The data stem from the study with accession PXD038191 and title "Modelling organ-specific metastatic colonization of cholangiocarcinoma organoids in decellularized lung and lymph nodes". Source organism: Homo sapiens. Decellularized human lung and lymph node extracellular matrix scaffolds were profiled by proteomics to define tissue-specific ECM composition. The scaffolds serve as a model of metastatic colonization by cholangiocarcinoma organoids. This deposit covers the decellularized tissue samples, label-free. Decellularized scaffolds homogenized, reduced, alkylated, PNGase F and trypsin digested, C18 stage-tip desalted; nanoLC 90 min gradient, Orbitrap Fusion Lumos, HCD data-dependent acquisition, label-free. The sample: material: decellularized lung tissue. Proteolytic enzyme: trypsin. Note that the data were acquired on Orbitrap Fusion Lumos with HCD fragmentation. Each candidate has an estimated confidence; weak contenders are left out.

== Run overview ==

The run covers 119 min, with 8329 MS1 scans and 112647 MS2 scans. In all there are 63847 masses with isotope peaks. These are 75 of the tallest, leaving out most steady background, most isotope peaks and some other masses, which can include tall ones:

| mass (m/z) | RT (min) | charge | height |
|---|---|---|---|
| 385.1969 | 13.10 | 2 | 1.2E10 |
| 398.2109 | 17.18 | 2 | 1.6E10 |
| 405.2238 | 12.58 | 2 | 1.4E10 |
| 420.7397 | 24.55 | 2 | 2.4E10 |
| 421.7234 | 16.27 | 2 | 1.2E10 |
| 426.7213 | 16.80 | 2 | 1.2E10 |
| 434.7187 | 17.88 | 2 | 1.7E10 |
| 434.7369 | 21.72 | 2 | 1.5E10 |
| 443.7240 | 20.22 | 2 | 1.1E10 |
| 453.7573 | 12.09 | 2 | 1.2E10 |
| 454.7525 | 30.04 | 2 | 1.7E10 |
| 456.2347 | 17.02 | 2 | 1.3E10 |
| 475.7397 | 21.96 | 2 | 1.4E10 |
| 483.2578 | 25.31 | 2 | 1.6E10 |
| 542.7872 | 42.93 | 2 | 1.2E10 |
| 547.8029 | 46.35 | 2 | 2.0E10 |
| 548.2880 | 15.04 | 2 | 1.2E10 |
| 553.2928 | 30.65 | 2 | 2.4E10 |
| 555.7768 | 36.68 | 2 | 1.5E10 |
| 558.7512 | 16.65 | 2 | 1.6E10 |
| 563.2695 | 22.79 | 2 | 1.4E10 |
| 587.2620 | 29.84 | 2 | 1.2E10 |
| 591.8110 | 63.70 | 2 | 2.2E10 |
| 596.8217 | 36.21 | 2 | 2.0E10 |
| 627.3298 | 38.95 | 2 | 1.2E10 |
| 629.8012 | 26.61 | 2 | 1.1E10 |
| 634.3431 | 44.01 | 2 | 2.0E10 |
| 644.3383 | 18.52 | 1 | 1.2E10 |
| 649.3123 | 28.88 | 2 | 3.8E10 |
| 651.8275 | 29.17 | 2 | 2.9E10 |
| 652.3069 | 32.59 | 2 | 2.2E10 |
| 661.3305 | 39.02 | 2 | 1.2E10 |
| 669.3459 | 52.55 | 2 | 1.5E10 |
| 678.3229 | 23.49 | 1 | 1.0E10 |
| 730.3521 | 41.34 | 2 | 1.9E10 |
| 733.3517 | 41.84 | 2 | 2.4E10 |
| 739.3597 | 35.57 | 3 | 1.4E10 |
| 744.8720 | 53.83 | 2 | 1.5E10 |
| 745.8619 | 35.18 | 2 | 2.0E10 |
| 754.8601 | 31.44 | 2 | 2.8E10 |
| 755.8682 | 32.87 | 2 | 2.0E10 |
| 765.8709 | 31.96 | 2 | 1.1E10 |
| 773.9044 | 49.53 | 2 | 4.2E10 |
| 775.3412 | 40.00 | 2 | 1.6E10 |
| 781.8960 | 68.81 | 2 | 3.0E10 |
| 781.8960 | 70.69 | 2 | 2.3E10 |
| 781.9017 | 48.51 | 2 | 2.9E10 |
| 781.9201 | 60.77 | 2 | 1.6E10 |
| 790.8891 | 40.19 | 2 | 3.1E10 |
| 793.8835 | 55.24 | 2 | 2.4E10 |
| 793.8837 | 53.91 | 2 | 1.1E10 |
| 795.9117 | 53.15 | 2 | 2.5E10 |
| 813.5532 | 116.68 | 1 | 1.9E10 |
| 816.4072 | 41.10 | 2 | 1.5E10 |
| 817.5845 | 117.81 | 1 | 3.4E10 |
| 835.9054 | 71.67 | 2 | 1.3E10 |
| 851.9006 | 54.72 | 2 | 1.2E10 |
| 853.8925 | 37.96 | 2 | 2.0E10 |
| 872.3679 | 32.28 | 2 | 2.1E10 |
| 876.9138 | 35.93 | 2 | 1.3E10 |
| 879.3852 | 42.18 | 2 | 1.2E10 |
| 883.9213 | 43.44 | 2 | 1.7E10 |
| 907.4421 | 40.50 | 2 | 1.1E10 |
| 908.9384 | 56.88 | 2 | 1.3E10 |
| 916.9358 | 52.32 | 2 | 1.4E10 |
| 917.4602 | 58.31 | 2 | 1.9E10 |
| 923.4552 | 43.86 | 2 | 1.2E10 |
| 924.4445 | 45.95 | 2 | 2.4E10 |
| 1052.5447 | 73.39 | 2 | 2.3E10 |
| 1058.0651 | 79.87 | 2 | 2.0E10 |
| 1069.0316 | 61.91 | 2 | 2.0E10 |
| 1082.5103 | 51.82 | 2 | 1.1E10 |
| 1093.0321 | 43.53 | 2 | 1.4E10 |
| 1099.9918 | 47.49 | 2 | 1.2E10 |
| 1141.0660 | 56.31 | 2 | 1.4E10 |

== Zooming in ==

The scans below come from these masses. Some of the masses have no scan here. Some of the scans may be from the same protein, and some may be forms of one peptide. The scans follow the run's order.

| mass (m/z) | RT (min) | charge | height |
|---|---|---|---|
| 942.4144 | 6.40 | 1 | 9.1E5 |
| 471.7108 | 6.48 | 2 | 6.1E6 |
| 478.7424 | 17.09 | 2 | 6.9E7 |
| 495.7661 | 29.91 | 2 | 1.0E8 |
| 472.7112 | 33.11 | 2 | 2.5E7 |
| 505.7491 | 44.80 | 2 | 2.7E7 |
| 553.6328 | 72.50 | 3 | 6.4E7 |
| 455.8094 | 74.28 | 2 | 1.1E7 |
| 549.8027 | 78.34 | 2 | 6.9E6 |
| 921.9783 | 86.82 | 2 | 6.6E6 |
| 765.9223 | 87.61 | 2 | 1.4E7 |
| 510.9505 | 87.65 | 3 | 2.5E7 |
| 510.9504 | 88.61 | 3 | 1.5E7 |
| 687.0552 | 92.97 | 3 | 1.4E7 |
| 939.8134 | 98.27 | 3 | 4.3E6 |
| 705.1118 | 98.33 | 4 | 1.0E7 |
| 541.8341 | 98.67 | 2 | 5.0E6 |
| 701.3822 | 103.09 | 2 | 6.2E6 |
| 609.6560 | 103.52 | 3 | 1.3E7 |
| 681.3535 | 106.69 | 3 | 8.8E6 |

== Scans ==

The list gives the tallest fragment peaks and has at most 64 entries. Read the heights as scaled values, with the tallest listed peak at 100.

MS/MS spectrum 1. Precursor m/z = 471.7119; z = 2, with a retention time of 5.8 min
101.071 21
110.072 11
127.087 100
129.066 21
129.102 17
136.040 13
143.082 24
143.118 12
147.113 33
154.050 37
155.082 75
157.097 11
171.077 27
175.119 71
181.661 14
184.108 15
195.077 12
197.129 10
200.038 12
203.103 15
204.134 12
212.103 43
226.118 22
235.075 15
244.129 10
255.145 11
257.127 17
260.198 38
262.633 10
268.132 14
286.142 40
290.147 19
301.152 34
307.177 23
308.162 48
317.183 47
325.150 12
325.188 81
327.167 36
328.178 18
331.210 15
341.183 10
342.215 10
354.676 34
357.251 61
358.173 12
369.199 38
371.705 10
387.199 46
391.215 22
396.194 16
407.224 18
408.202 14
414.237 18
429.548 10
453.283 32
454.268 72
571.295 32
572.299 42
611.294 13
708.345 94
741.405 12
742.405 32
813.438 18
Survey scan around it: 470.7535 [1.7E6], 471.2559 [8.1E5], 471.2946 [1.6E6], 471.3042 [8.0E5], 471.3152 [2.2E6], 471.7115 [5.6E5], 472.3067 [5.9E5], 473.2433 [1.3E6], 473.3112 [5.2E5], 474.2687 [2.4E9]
Explained peaks:
110.072 imm. H
171.077 b2-CH4SO
175.119 y1
235.075 b2
262.633 y4^2
268.132 b3-CH4SO
290.147 y2
354.676 y6^2
387.199 y3
611.294 y5
708.345 y6
Candidate sequences:
#1 SM[+15.9949]PSHPDR [0.99]

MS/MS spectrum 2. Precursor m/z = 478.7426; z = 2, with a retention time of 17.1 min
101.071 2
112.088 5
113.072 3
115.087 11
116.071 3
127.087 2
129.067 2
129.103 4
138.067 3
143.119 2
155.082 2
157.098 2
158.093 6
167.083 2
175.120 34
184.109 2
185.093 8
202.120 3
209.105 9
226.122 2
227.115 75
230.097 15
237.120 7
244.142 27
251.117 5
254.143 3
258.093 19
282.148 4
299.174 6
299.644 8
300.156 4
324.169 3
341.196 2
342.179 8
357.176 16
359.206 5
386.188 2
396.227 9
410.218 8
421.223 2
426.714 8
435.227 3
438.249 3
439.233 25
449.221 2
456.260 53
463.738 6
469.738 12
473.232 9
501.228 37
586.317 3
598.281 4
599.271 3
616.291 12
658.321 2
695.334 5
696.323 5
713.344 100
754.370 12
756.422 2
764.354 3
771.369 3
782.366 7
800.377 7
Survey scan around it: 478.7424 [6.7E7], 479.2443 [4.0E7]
Explained peaks:
112.088 imm. R-NH3
157.098 internal-PS-CO
158.093 y1-NH3
167.083 internal-PS-H2O
175.120 y1
185.093 internal-PS
227.115 b2-NH3
230.097 internal-PC[+57.0215]-CO
244.142 b2
251.117 b4^2
258.093 internal-PC[+57.0215]
282.148 internal-PPS
299.644 b5^2
324.169 b3-NH3
341.196 b3
342.179 y3-NH3
357.176 y6^2
359.206 y3
426.714 y7-NH3^2
435.227 y7^2
438.249 y4-H2O
439.233 y4-NH3
456.260 y4
469.738 precursor-H2O^2
473.232 a4
501.228 b4
598.281 b5
599.271 y5-NH3
616.291 y5
695.334 b6
696.323 y6-NH3
713.344 y6
754.370 a7
764.354 b7-H2O
782.366 b7
Candidate sequences:
#1 SRPC[+57.0215]PPSR [0.99]

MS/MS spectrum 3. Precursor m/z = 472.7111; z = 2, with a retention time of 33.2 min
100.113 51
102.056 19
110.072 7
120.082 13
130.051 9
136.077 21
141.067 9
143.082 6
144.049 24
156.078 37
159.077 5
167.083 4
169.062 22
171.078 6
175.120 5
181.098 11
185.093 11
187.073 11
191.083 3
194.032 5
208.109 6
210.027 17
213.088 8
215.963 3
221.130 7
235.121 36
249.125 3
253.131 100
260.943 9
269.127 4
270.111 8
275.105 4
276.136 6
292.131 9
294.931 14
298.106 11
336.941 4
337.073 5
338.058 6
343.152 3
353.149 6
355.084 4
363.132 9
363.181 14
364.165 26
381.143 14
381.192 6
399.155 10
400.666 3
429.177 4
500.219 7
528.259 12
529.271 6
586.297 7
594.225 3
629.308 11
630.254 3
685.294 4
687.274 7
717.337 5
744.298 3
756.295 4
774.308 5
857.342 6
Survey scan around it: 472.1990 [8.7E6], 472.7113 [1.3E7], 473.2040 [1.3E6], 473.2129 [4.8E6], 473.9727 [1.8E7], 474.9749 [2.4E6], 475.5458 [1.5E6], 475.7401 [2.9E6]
Explained peaks:
102.056 a1
110.072 imm. H
120.082 imm. F
156.078 y1
159.077 a2
169.062 b2-H2O
187.073 b2
221.130 internal-TF-CO
235.121 y2-H2O
249.125 internal-TF
253.131 y2
276.136 internal-FQ
298.106 b3-H2O
363.181 y3-H2O
364.165 y3-NH3
381.192 y3
399.155 b4-H2O
528.259 y4
629.308 y5
Candidate sequences:
#1 EGETFQPH [0.99]

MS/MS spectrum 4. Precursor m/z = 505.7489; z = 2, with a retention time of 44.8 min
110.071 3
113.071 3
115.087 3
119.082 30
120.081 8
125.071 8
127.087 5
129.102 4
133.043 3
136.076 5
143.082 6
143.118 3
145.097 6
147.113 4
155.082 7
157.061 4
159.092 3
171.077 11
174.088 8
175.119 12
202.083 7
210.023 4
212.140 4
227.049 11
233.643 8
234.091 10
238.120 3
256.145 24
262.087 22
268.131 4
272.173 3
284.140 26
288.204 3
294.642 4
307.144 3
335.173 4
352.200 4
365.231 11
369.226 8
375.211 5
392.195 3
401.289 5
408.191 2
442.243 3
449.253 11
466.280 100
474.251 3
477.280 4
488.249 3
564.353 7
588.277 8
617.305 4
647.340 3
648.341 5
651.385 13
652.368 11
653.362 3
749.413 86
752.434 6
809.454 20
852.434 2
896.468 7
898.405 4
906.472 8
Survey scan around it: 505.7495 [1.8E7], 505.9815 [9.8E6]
Explained peaks:
133.043 imm. C(cam)
159.092 imm. W
175.119 y1
233.643 y4^2
234.091 a2
256.145 internal-PW-CO
262.087 b2
272.173 y2
284.140 internal-PW
352.200 y3-NH3
369.226 y3
375.211 y6^2
449.253 y4-NH3
466.280 y4
749.413 y6
Candidate sequences:
#1 TC[+57.0215]PWPPPR [0.99]

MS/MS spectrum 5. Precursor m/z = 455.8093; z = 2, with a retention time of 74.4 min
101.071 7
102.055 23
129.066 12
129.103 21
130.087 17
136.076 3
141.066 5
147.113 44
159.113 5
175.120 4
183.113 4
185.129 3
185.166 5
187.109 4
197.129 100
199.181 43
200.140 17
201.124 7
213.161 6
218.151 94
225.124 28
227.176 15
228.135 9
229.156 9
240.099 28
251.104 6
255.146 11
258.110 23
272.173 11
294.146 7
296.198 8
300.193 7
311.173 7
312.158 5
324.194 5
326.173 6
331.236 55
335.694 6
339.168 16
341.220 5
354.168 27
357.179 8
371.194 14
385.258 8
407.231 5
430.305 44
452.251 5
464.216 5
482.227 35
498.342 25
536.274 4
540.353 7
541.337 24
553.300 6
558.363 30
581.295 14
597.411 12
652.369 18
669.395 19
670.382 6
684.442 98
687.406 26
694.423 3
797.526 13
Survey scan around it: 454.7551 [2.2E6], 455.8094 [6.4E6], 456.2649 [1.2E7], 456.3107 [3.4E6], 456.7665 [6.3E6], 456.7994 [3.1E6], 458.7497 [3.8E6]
Explained peaks:
175.120 y1
199.181 a2
227.176 b2
255.146 y2-NH3
272.173 y2
296.198 b3-H2O
300.193 internal-LSV
385.258 y3
498.342 y4
597.411 y5
684.442 y6
797.526 y7
Candidate sequences:
#1 ILSVIIPR [0.99]

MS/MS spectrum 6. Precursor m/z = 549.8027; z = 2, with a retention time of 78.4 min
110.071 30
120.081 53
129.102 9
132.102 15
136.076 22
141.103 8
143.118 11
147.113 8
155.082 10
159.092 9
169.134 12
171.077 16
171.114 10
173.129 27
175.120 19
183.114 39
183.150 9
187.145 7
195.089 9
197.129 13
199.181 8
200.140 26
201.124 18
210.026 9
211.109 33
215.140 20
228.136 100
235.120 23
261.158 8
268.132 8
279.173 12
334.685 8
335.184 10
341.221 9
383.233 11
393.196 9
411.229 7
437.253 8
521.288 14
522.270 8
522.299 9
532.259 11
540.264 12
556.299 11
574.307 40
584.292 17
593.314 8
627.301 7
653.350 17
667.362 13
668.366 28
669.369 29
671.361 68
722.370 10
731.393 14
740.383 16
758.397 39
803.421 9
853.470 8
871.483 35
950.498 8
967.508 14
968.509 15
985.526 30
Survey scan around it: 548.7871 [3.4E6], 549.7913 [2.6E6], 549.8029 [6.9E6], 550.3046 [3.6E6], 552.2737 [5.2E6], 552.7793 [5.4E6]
Explained peaks:
110.071 imm. H
120.081 imm. F
132.102 y1
173.129 internal-LS-CO
183.114 internal-LS-H2O
195.089 internal-HG
200.140 a2
201.124 internal-LS
211.109 b2-NH3
228.136 b2
235.120 internal-PH
279.173 y2
341.221 b3
393.196 internal-PHGT
411.229 b4-NH3
437.253 y4
540.264 internal-PHGTF
556.299 y5-H2O
574.307 y5
653.350 y6-H2O
671.361 y6
740.383 y7-H2O
758.397 y7
803.421 b8-NH3
853.470 y8-H2O
871.483 y8
950.498 b9-NH3
967.508 b9
968.509 y9-NH3
985.526 y9
Candidate sequences:
#1 LNLSPHGTFL [0.99]

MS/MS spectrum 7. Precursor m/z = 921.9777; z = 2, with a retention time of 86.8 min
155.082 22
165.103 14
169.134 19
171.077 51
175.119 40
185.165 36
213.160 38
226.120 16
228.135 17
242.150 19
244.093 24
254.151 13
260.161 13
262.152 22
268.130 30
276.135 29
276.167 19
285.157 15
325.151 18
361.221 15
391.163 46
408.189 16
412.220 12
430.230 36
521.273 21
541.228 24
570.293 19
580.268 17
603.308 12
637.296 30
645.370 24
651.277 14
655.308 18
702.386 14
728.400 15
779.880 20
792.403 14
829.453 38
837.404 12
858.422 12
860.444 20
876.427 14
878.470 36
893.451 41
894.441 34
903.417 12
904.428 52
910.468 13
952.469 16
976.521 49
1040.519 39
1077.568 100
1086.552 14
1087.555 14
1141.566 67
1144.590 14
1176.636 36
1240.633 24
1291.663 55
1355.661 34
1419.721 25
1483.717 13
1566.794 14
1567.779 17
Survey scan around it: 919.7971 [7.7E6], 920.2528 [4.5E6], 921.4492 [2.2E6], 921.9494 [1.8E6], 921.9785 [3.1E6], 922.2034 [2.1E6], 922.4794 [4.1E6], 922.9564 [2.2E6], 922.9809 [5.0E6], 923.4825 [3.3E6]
Explained peaks:
175.119 y1
185.165 a2
213.160 b2
262.152 y2
285.157 internal-GQV
361.221 y3
391.163 internal-FQD
603.308 b5
645.370 y6
702.386 b6
728.400 y7-CH4SO
792.403 y7
829.453 y8-CH4SO
876.427 y8-NH3
893.451 y8
976.521 y9-CH4SO
1040.519 y9
1077.568 y10-CH4SO
1141.566 y10
1176.636 y11-CH4SO
1240.633 y11
1291.663 y12-CH4SO
1355.661 y12
1419.721 y13-CH4SO
1483.717 y13
1566.794 y14-CH4SO
Candidate sequences:
#1 VLFQDVTFTM[+15.9949]GQVVSR [0.99]

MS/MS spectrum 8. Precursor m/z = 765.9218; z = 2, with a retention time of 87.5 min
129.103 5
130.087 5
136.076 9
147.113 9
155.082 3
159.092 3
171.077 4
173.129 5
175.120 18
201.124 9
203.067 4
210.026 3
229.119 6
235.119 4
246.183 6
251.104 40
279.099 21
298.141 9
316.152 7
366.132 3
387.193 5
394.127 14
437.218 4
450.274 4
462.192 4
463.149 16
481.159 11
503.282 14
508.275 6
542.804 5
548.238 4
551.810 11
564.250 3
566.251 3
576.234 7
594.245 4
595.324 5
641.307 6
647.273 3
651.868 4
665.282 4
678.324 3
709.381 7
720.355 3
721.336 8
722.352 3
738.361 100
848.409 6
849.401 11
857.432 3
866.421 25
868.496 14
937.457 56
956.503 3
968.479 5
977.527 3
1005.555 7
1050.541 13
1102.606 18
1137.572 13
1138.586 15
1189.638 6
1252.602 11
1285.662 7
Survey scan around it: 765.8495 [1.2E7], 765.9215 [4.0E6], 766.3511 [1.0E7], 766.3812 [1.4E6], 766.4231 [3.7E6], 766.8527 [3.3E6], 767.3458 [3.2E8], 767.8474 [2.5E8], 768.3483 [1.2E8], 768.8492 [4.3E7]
Explained peaks:
129.103 y1-H2O
130.087 y1-NH3
147.113 y1
201.124 a2
229.119 b2
246.183 y2
298.141 internal-N[+0.9840]LS-H2O
316.152 internal-N[+0.9840]LS
450.274 y4
503.282 y9^2
508.275 b5-H2O
542.804 y10-H2O^2
551.810 y10^2
595.324 y11^2
651.868 y12^2
709.381 y13^2
868.496 y8
968.479 b9
1005.555 y9
1102.606 y10
1138.586 b11
1189.638 y11
1285.662 b12
Candidate sequences:
#1 LN[+0.9840]LSPHGTFLGFVK [0.99]

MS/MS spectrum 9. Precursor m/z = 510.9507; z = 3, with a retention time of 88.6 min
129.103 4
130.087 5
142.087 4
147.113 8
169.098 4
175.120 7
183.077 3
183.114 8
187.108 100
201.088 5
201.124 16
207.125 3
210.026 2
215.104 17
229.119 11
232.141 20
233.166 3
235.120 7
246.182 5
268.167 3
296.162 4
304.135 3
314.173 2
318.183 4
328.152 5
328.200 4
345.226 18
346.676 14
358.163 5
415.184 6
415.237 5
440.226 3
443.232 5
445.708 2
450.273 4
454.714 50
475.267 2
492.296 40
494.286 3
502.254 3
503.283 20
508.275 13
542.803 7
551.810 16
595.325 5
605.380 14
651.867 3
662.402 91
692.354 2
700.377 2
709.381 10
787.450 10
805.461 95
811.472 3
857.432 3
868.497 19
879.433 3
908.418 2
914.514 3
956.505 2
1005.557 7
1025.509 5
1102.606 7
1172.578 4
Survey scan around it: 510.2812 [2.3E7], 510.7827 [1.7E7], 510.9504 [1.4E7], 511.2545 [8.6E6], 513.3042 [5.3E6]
Same neutral mass as scan 8, at another charge. Shared peaks include that scan's y8, y9, y9^2, y10, y10^2, y11^2, y12^2 and y13^2.
Explained peaks:
129.103 y1-H2O
130.087 y1-NH3
147.113 y1
201.124 a2
229.119 b2
246.182 y2
318.183 internal-FLG
450.273 y4
503.283 y9^2
508.275 b5-H2O
542.803 y10-H2O^2
551.810 y10^2
595.325 y11^2
651.867 y12^2
700.377 y13-H2O^2
709.381 y13^2
811.472 y7
868.497 y8
1005.557 y9
1102.606 y10
Candidate sequences:
#1 LN[+0.9840]LSPHGTFLGFVK [0.99]

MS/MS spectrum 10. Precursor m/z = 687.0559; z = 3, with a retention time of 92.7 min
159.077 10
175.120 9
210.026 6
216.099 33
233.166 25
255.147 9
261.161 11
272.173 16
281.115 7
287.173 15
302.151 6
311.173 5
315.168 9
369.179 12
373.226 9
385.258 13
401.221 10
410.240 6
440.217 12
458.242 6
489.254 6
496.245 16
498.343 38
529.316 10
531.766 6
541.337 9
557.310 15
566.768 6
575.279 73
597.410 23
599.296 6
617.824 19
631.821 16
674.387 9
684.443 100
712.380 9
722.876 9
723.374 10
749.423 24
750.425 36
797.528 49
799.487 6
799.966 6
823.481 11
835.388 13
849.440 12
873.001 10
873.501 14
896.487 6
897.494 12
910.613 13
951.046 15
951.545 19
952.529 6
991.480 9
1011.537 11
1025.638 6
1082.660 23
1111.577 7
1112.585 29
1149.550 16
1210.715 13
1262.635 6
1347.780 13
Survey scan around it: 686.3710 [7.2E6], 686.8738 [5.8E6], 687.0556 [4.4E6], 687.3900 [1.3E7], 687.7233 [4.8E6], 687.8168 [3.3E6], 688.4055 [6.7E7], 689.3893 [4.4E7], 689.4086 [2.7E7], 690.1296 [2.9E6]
Relative to scan 5, this peptide measures about 1148.54 Da heavier. Shared peaks include scan 5's y1, y2, y3, y4, y5, y6 and y7.
Explained peaks:
159.077 b2
175.120 y1
216.099 b3
255.147 y2-NH3
272.173 y2
287.173 a4
315.168 b4
385.258 y3
489.254 b9^2
498.343 y4
566.768 b11-NH3^2
575.279 b11^2
597.410 y5
599.296 b6
631.821 b12^2
684.443 y6
712.380 b7
722.876 b14-H2O^2
723.374 b14-H2O^2 13C
797.528 y7
849.440 b8
873.001 y15^2
873.501 y15^2 13C
910.613 y8
951.046 y17^2
951.545 y17^2 13C
1025.638 y9
1082.660 y10
1149.550 b11
1210.715 y11
1262.635 b12
1347.780 y12
Candidate sequences:
#1 SAGVFHLHQGDILSVIIPR [0.99]

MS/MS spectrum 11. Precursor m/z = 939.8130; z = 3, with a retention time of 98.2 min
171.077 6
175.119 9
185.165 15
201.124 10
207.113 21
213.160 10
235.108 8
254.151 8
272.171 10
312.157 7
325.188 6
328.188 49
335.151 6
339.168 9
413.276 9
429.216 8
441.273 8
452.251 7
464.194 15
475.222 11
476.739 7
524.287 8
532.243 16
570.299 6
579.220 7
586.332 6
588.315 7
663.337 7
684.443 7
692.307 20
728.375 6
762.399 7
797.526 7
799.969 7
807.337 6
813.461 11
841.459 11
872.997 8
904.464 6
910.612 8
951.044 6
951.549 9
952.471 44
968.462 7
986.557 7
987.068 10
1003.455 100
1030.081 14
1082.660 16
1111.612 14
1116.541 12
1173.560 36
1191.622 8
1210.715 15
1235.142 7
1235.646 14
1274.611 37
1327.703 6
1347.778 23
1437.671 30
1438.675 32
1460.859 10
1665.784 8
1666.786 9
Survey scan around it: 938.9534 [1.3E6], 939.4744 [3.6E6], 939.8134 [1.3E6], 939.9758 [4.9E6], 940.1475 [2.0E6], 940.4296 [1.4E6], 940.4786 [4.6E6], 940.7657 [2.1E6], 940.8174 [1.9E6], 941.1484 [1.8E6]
Relative to scan 10, the neutral mass is about 758.27 Da heavier. Recurring here: scan 10's y6, y7, y8, y10, y11, y12, y15^2 and y17^2.
Explained peaks:
175.119 y1
207.113 a2
235.108 b2
272.171 y2
413.276 internal-ILSV
684.443 y6
797.526 y7
872.997 y15^2
910.612 y8
951.044 y17^2
951.549 y17^2 13C
986.557 y18^2
1030.081 y19^2
1082.660 y10
1111.612 y20^2
1191.622 y21^2
1210.715 y11
1235.142 y22^2
1235.646 y22^2 13C
1347.778 y12
1460.859 y13
Candidate sequences:
#1 AYNSC[+57.0215]YSAGVFHLHQGDILSVIIPR [0.99]

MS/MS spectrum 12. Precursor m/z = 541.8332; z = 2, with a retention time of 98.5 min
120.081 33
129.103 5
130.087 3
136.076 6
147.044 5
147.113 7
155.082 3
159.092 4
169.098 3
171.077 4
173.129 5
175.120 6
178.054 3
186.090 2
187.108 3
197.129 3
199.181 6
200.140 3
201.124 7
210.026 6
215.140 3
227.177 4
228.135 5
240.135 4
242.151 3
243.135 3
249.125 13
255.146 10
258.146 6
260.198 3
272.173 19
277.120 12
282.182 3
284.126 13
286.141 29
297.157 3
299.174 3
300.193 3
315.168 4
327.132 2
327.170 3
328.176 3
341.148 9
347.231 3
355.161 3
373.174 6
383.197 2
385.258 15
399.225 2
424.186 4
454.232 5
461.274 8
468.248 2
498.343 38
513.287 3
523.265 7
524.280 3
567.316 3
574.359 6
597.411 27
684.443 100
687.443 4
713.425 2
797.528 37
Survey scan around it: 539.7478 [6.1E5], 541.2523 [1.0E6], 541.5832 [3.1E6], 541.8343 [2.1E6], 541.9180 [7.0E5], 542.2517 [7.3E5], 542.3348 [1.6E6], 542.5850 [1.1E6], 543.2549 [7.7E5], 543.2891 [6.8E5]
Relative to scan 5, the neutral mass is about 172.05 Da heavier. The peaks in common include scan 5's y1, y2, y3, y4, y5, y6 and y7. Shifted by that mass: that scan's b2 to 399.225 (b4 here).
Explained peaks:
169.098 internal-SV-H2O
173.129 internal-LS-CO
175.120 y1
187.108 internal-SV
199.181 internal-IL-CO
201.124 internal-LS
227.177 internal-IL
255.146 y2-NH3
258.146 a3
272.173 y2
282.182 internal-LSV-H2O
286.141 b3
300.193 internal-LSV
385.258 y3
399.225 b4
468.248 b5-H2O
498.343 y4
567.316 b6-H2O
597.411 y5
684.443 y6
797.528 y7
Candidate sequences:
#1 GDILSVIIPR [0.99]

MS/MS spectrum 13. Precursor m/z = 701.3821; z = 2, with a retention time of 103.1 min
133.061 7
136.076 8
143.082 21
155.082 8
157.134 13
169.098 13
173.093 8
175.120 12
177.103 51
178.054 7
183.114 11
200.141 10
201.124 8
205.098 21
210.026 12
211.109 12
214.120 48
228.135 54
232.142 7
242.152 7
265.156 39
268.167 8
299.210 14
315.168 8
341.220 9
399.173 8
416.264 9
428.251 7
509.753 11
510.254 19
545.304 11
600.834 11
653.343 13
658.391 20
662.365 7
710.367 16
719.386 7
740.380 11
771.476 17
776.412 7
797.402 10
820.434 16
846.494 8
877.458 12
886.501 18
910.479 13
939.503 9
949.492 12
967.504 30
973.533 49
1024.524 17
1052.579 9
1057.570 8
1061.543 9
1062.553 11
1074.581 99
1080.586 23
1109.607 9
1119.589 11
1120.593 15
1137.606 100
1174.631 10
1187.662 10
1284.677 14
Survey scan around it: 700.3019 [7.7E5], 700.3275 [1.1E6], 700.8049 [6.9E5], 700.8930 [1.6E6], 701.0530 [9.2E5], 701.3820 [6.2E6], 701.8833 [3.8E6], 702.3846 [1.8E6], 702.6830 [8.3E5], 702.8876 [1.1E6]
Relative to scan 6, this peptide measures about 303.16 Da heavier. Shared peaks include scan 6's b2, b3 and b9. Shifted by that mass: that scan's y5 to 877.458 (y8 here), y7 to 1061.543 (y10 here), y8 to 1174.631 (y11 here).
Explained peaks:
200.141 a2
211.109 b2-NH3
228.135 b2
265.156 y2
315.168 internal-NLS
341.220 b3
428.251 b4
653.343 internal-PHGTFL
662.365 b6
719.386 b7
820.434 b8
877.458 y8
939.503 a9
949.492 b9-H2O
967.504 b9
1061.543 y10
1062.553 y10 13C
1080.586 b10
1109.607 a11
1119.589 b11-H2O
1120.593 b11-NH3
1137.606 b11
1174.631 y11
1284.677 b12
Candidate sequences:
#1 LNLSPHGTFLGFV [0.99]

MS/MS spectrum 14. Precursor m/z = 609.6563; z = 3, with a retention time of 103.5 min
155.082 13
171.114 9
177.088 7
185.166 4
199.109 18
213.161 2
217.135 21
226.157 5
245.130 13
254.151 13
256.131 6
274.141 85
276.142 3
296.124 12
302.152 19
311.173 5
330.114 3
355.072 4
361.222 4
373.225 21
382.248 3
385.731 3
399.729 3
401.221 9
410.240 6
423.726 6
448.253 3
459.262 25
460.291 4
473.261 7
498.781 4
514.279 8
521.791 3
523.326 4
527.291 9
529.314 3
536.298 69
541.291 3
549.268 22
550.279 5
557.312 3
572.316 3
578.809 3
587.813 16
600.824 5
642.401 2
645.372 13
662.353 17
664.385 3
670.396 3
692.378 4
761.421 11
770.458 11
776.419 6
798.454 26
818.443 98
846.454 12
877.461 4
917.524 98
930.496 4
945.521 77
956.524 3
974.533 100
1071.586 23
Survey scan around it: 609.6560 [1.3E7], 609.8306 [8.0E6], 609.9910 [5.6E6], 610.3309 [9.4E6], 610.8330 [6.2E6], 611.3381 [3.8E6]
Against scan 7, the neutral mass is about 15.99 Da lighter. Shared peaks include scan 7's b2, y3 and y6. Moved by the same mass: scan 7's y7 to 776.419, y8 to 877.461.
Explained peaks:
185.166 a2
213.161 b2
361.222 y3
460.291 y4
645.372 y6
776.419 y7
877.461 y8
Candidate sequences:
#1 VLFQDVTFTMGQVVSR [0.70]

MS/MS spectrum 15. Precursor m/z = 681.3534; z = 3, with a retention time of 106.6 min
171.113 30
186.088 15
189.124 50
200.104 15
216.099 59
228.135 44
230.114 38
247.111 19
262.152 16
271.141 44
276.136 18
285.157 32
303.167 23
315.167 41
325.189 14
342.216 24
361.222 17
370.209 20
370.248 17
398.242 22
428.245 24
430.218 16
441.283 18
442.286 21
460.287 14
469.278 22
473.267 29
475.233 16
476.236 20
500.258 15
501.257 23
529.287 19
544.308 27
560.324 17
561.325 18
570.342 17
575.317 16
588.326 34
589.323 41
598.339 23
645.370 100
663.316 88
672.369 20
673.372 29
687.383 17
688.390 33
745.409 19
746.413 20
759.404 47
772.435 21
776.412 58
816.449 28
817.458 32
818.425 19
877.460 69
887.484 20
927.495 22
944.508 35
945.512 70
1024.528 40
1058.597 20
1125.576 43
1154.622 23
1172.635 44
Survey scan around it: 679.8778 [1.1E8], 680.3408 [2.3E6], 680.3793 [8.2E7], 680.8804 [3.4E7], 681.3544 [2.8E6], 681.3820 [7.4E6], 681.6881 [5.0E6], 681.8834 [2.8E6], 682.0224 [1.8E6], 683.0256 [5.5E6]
Compared with scan 7, this peptide measures about 199.10 Da heavier. Recurring here: that scan's y2, y3 and y6.
Explained peaks:
216.099 b2
262.152 y2
285.157 internal-GQV
315.167 b3
361.222 y3
460.287 y4
570.342 y5-H2O
575.317 b5
645.370 y6
776.412 y7
877.460 y8
1024.528 y9
1125.576 y10
Candidate sequences:
#1 SQVLFQDVTFTMGQVVSR [0.99]

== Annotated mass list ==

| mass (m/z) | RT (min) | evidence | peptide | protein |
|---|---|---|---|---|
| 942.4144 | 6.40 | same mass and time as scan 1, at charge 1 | SM[+15.9949]PSHPDR | TNFSF13 (or a close relative) |
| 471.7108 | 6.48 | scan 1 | SM[+15.9949]PSHPDR | TNFSF13 (or a close relative) |
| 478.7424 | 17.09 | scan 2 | SRPC[+57.0215]PPSR | CCN5 |
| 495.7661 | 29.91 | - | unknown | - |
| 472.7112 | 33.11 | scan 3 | EGETFQPH | CCN5 |
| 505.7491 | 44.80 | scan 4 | TC[+57.0215]PWPPPR | CCN5 |
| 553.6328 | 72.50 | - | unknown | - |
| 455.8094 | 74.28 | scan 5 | ILSVIIPR | TNFSF13 (or a close relative) |
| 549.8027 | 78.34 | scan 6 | LNLSPHGTFL | TNFSF13 (or a close relative) |
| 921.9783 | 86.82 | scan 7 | VLFQDVTFTM[+15.9949]GQVVSR | TNFSF13 (or a close relative) |
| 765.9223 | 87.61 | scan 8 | LN[+0.9840]LSPHGTFLGFVK | TNFSF13 (or a close relative) |
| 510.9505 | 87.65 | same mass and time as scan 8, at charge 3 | LN[+0.9840]LSPHGTFLGFVK | TNFSF13 (or a close relative) |
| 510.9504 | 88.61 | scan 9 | LN[+0.9840]LSPHGTFLGFVK | TNFSF13 (or a close relative) |
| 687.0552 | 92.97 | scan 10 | SAGVFHLHQGDILSVIIPR | TNFSF13 (or a close relative) |
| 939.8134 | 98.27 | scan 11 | AYNSC[+57.0215]YSAGVFHLHQGDILSVIIPR | TNFSF13 (or a close relative) |
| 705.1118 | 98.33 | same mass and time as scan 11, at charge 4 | AYNSC[+57.0215]YSAGVFHLHQGDILSVIIPR | TNFSF13 (or a close relative) |
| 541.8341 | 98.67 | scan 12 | GDILSVIIPR | TNFSF13 (or a close relative) |
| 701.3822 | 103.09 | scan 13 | LNLSPHGTFLGFV | TNFSF13 (or a close relative) |
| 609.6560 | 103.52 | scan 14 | VLFQDVTFTMGQVVSR (uncertain) | TNFSF13 (or a close relative), if the peptide is right |
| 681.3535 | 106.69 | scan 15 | SQVLFQDVTFTMGQVVSR | TNFSF13 (or a close relative) |

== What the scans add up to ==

- Scans 1, 5, 6, 7, 8, 9, 10, 11, 12, 13 and 15: 10 peptides of Tumor necrosis factor ligand superfamily member 13 (TNFSF13, O75888). These scans cover residues 167-184, 199-231 and 236-249 of its 250 residues. Each could also come from a close relative. Scan 14 may belong here too.
- Scans 2, 3 and 4: 3 peptides of CCN family member 5 (CCN5, O76076). These scans cover residues 31-38, 109-116 and 234-241 of its 250 residues.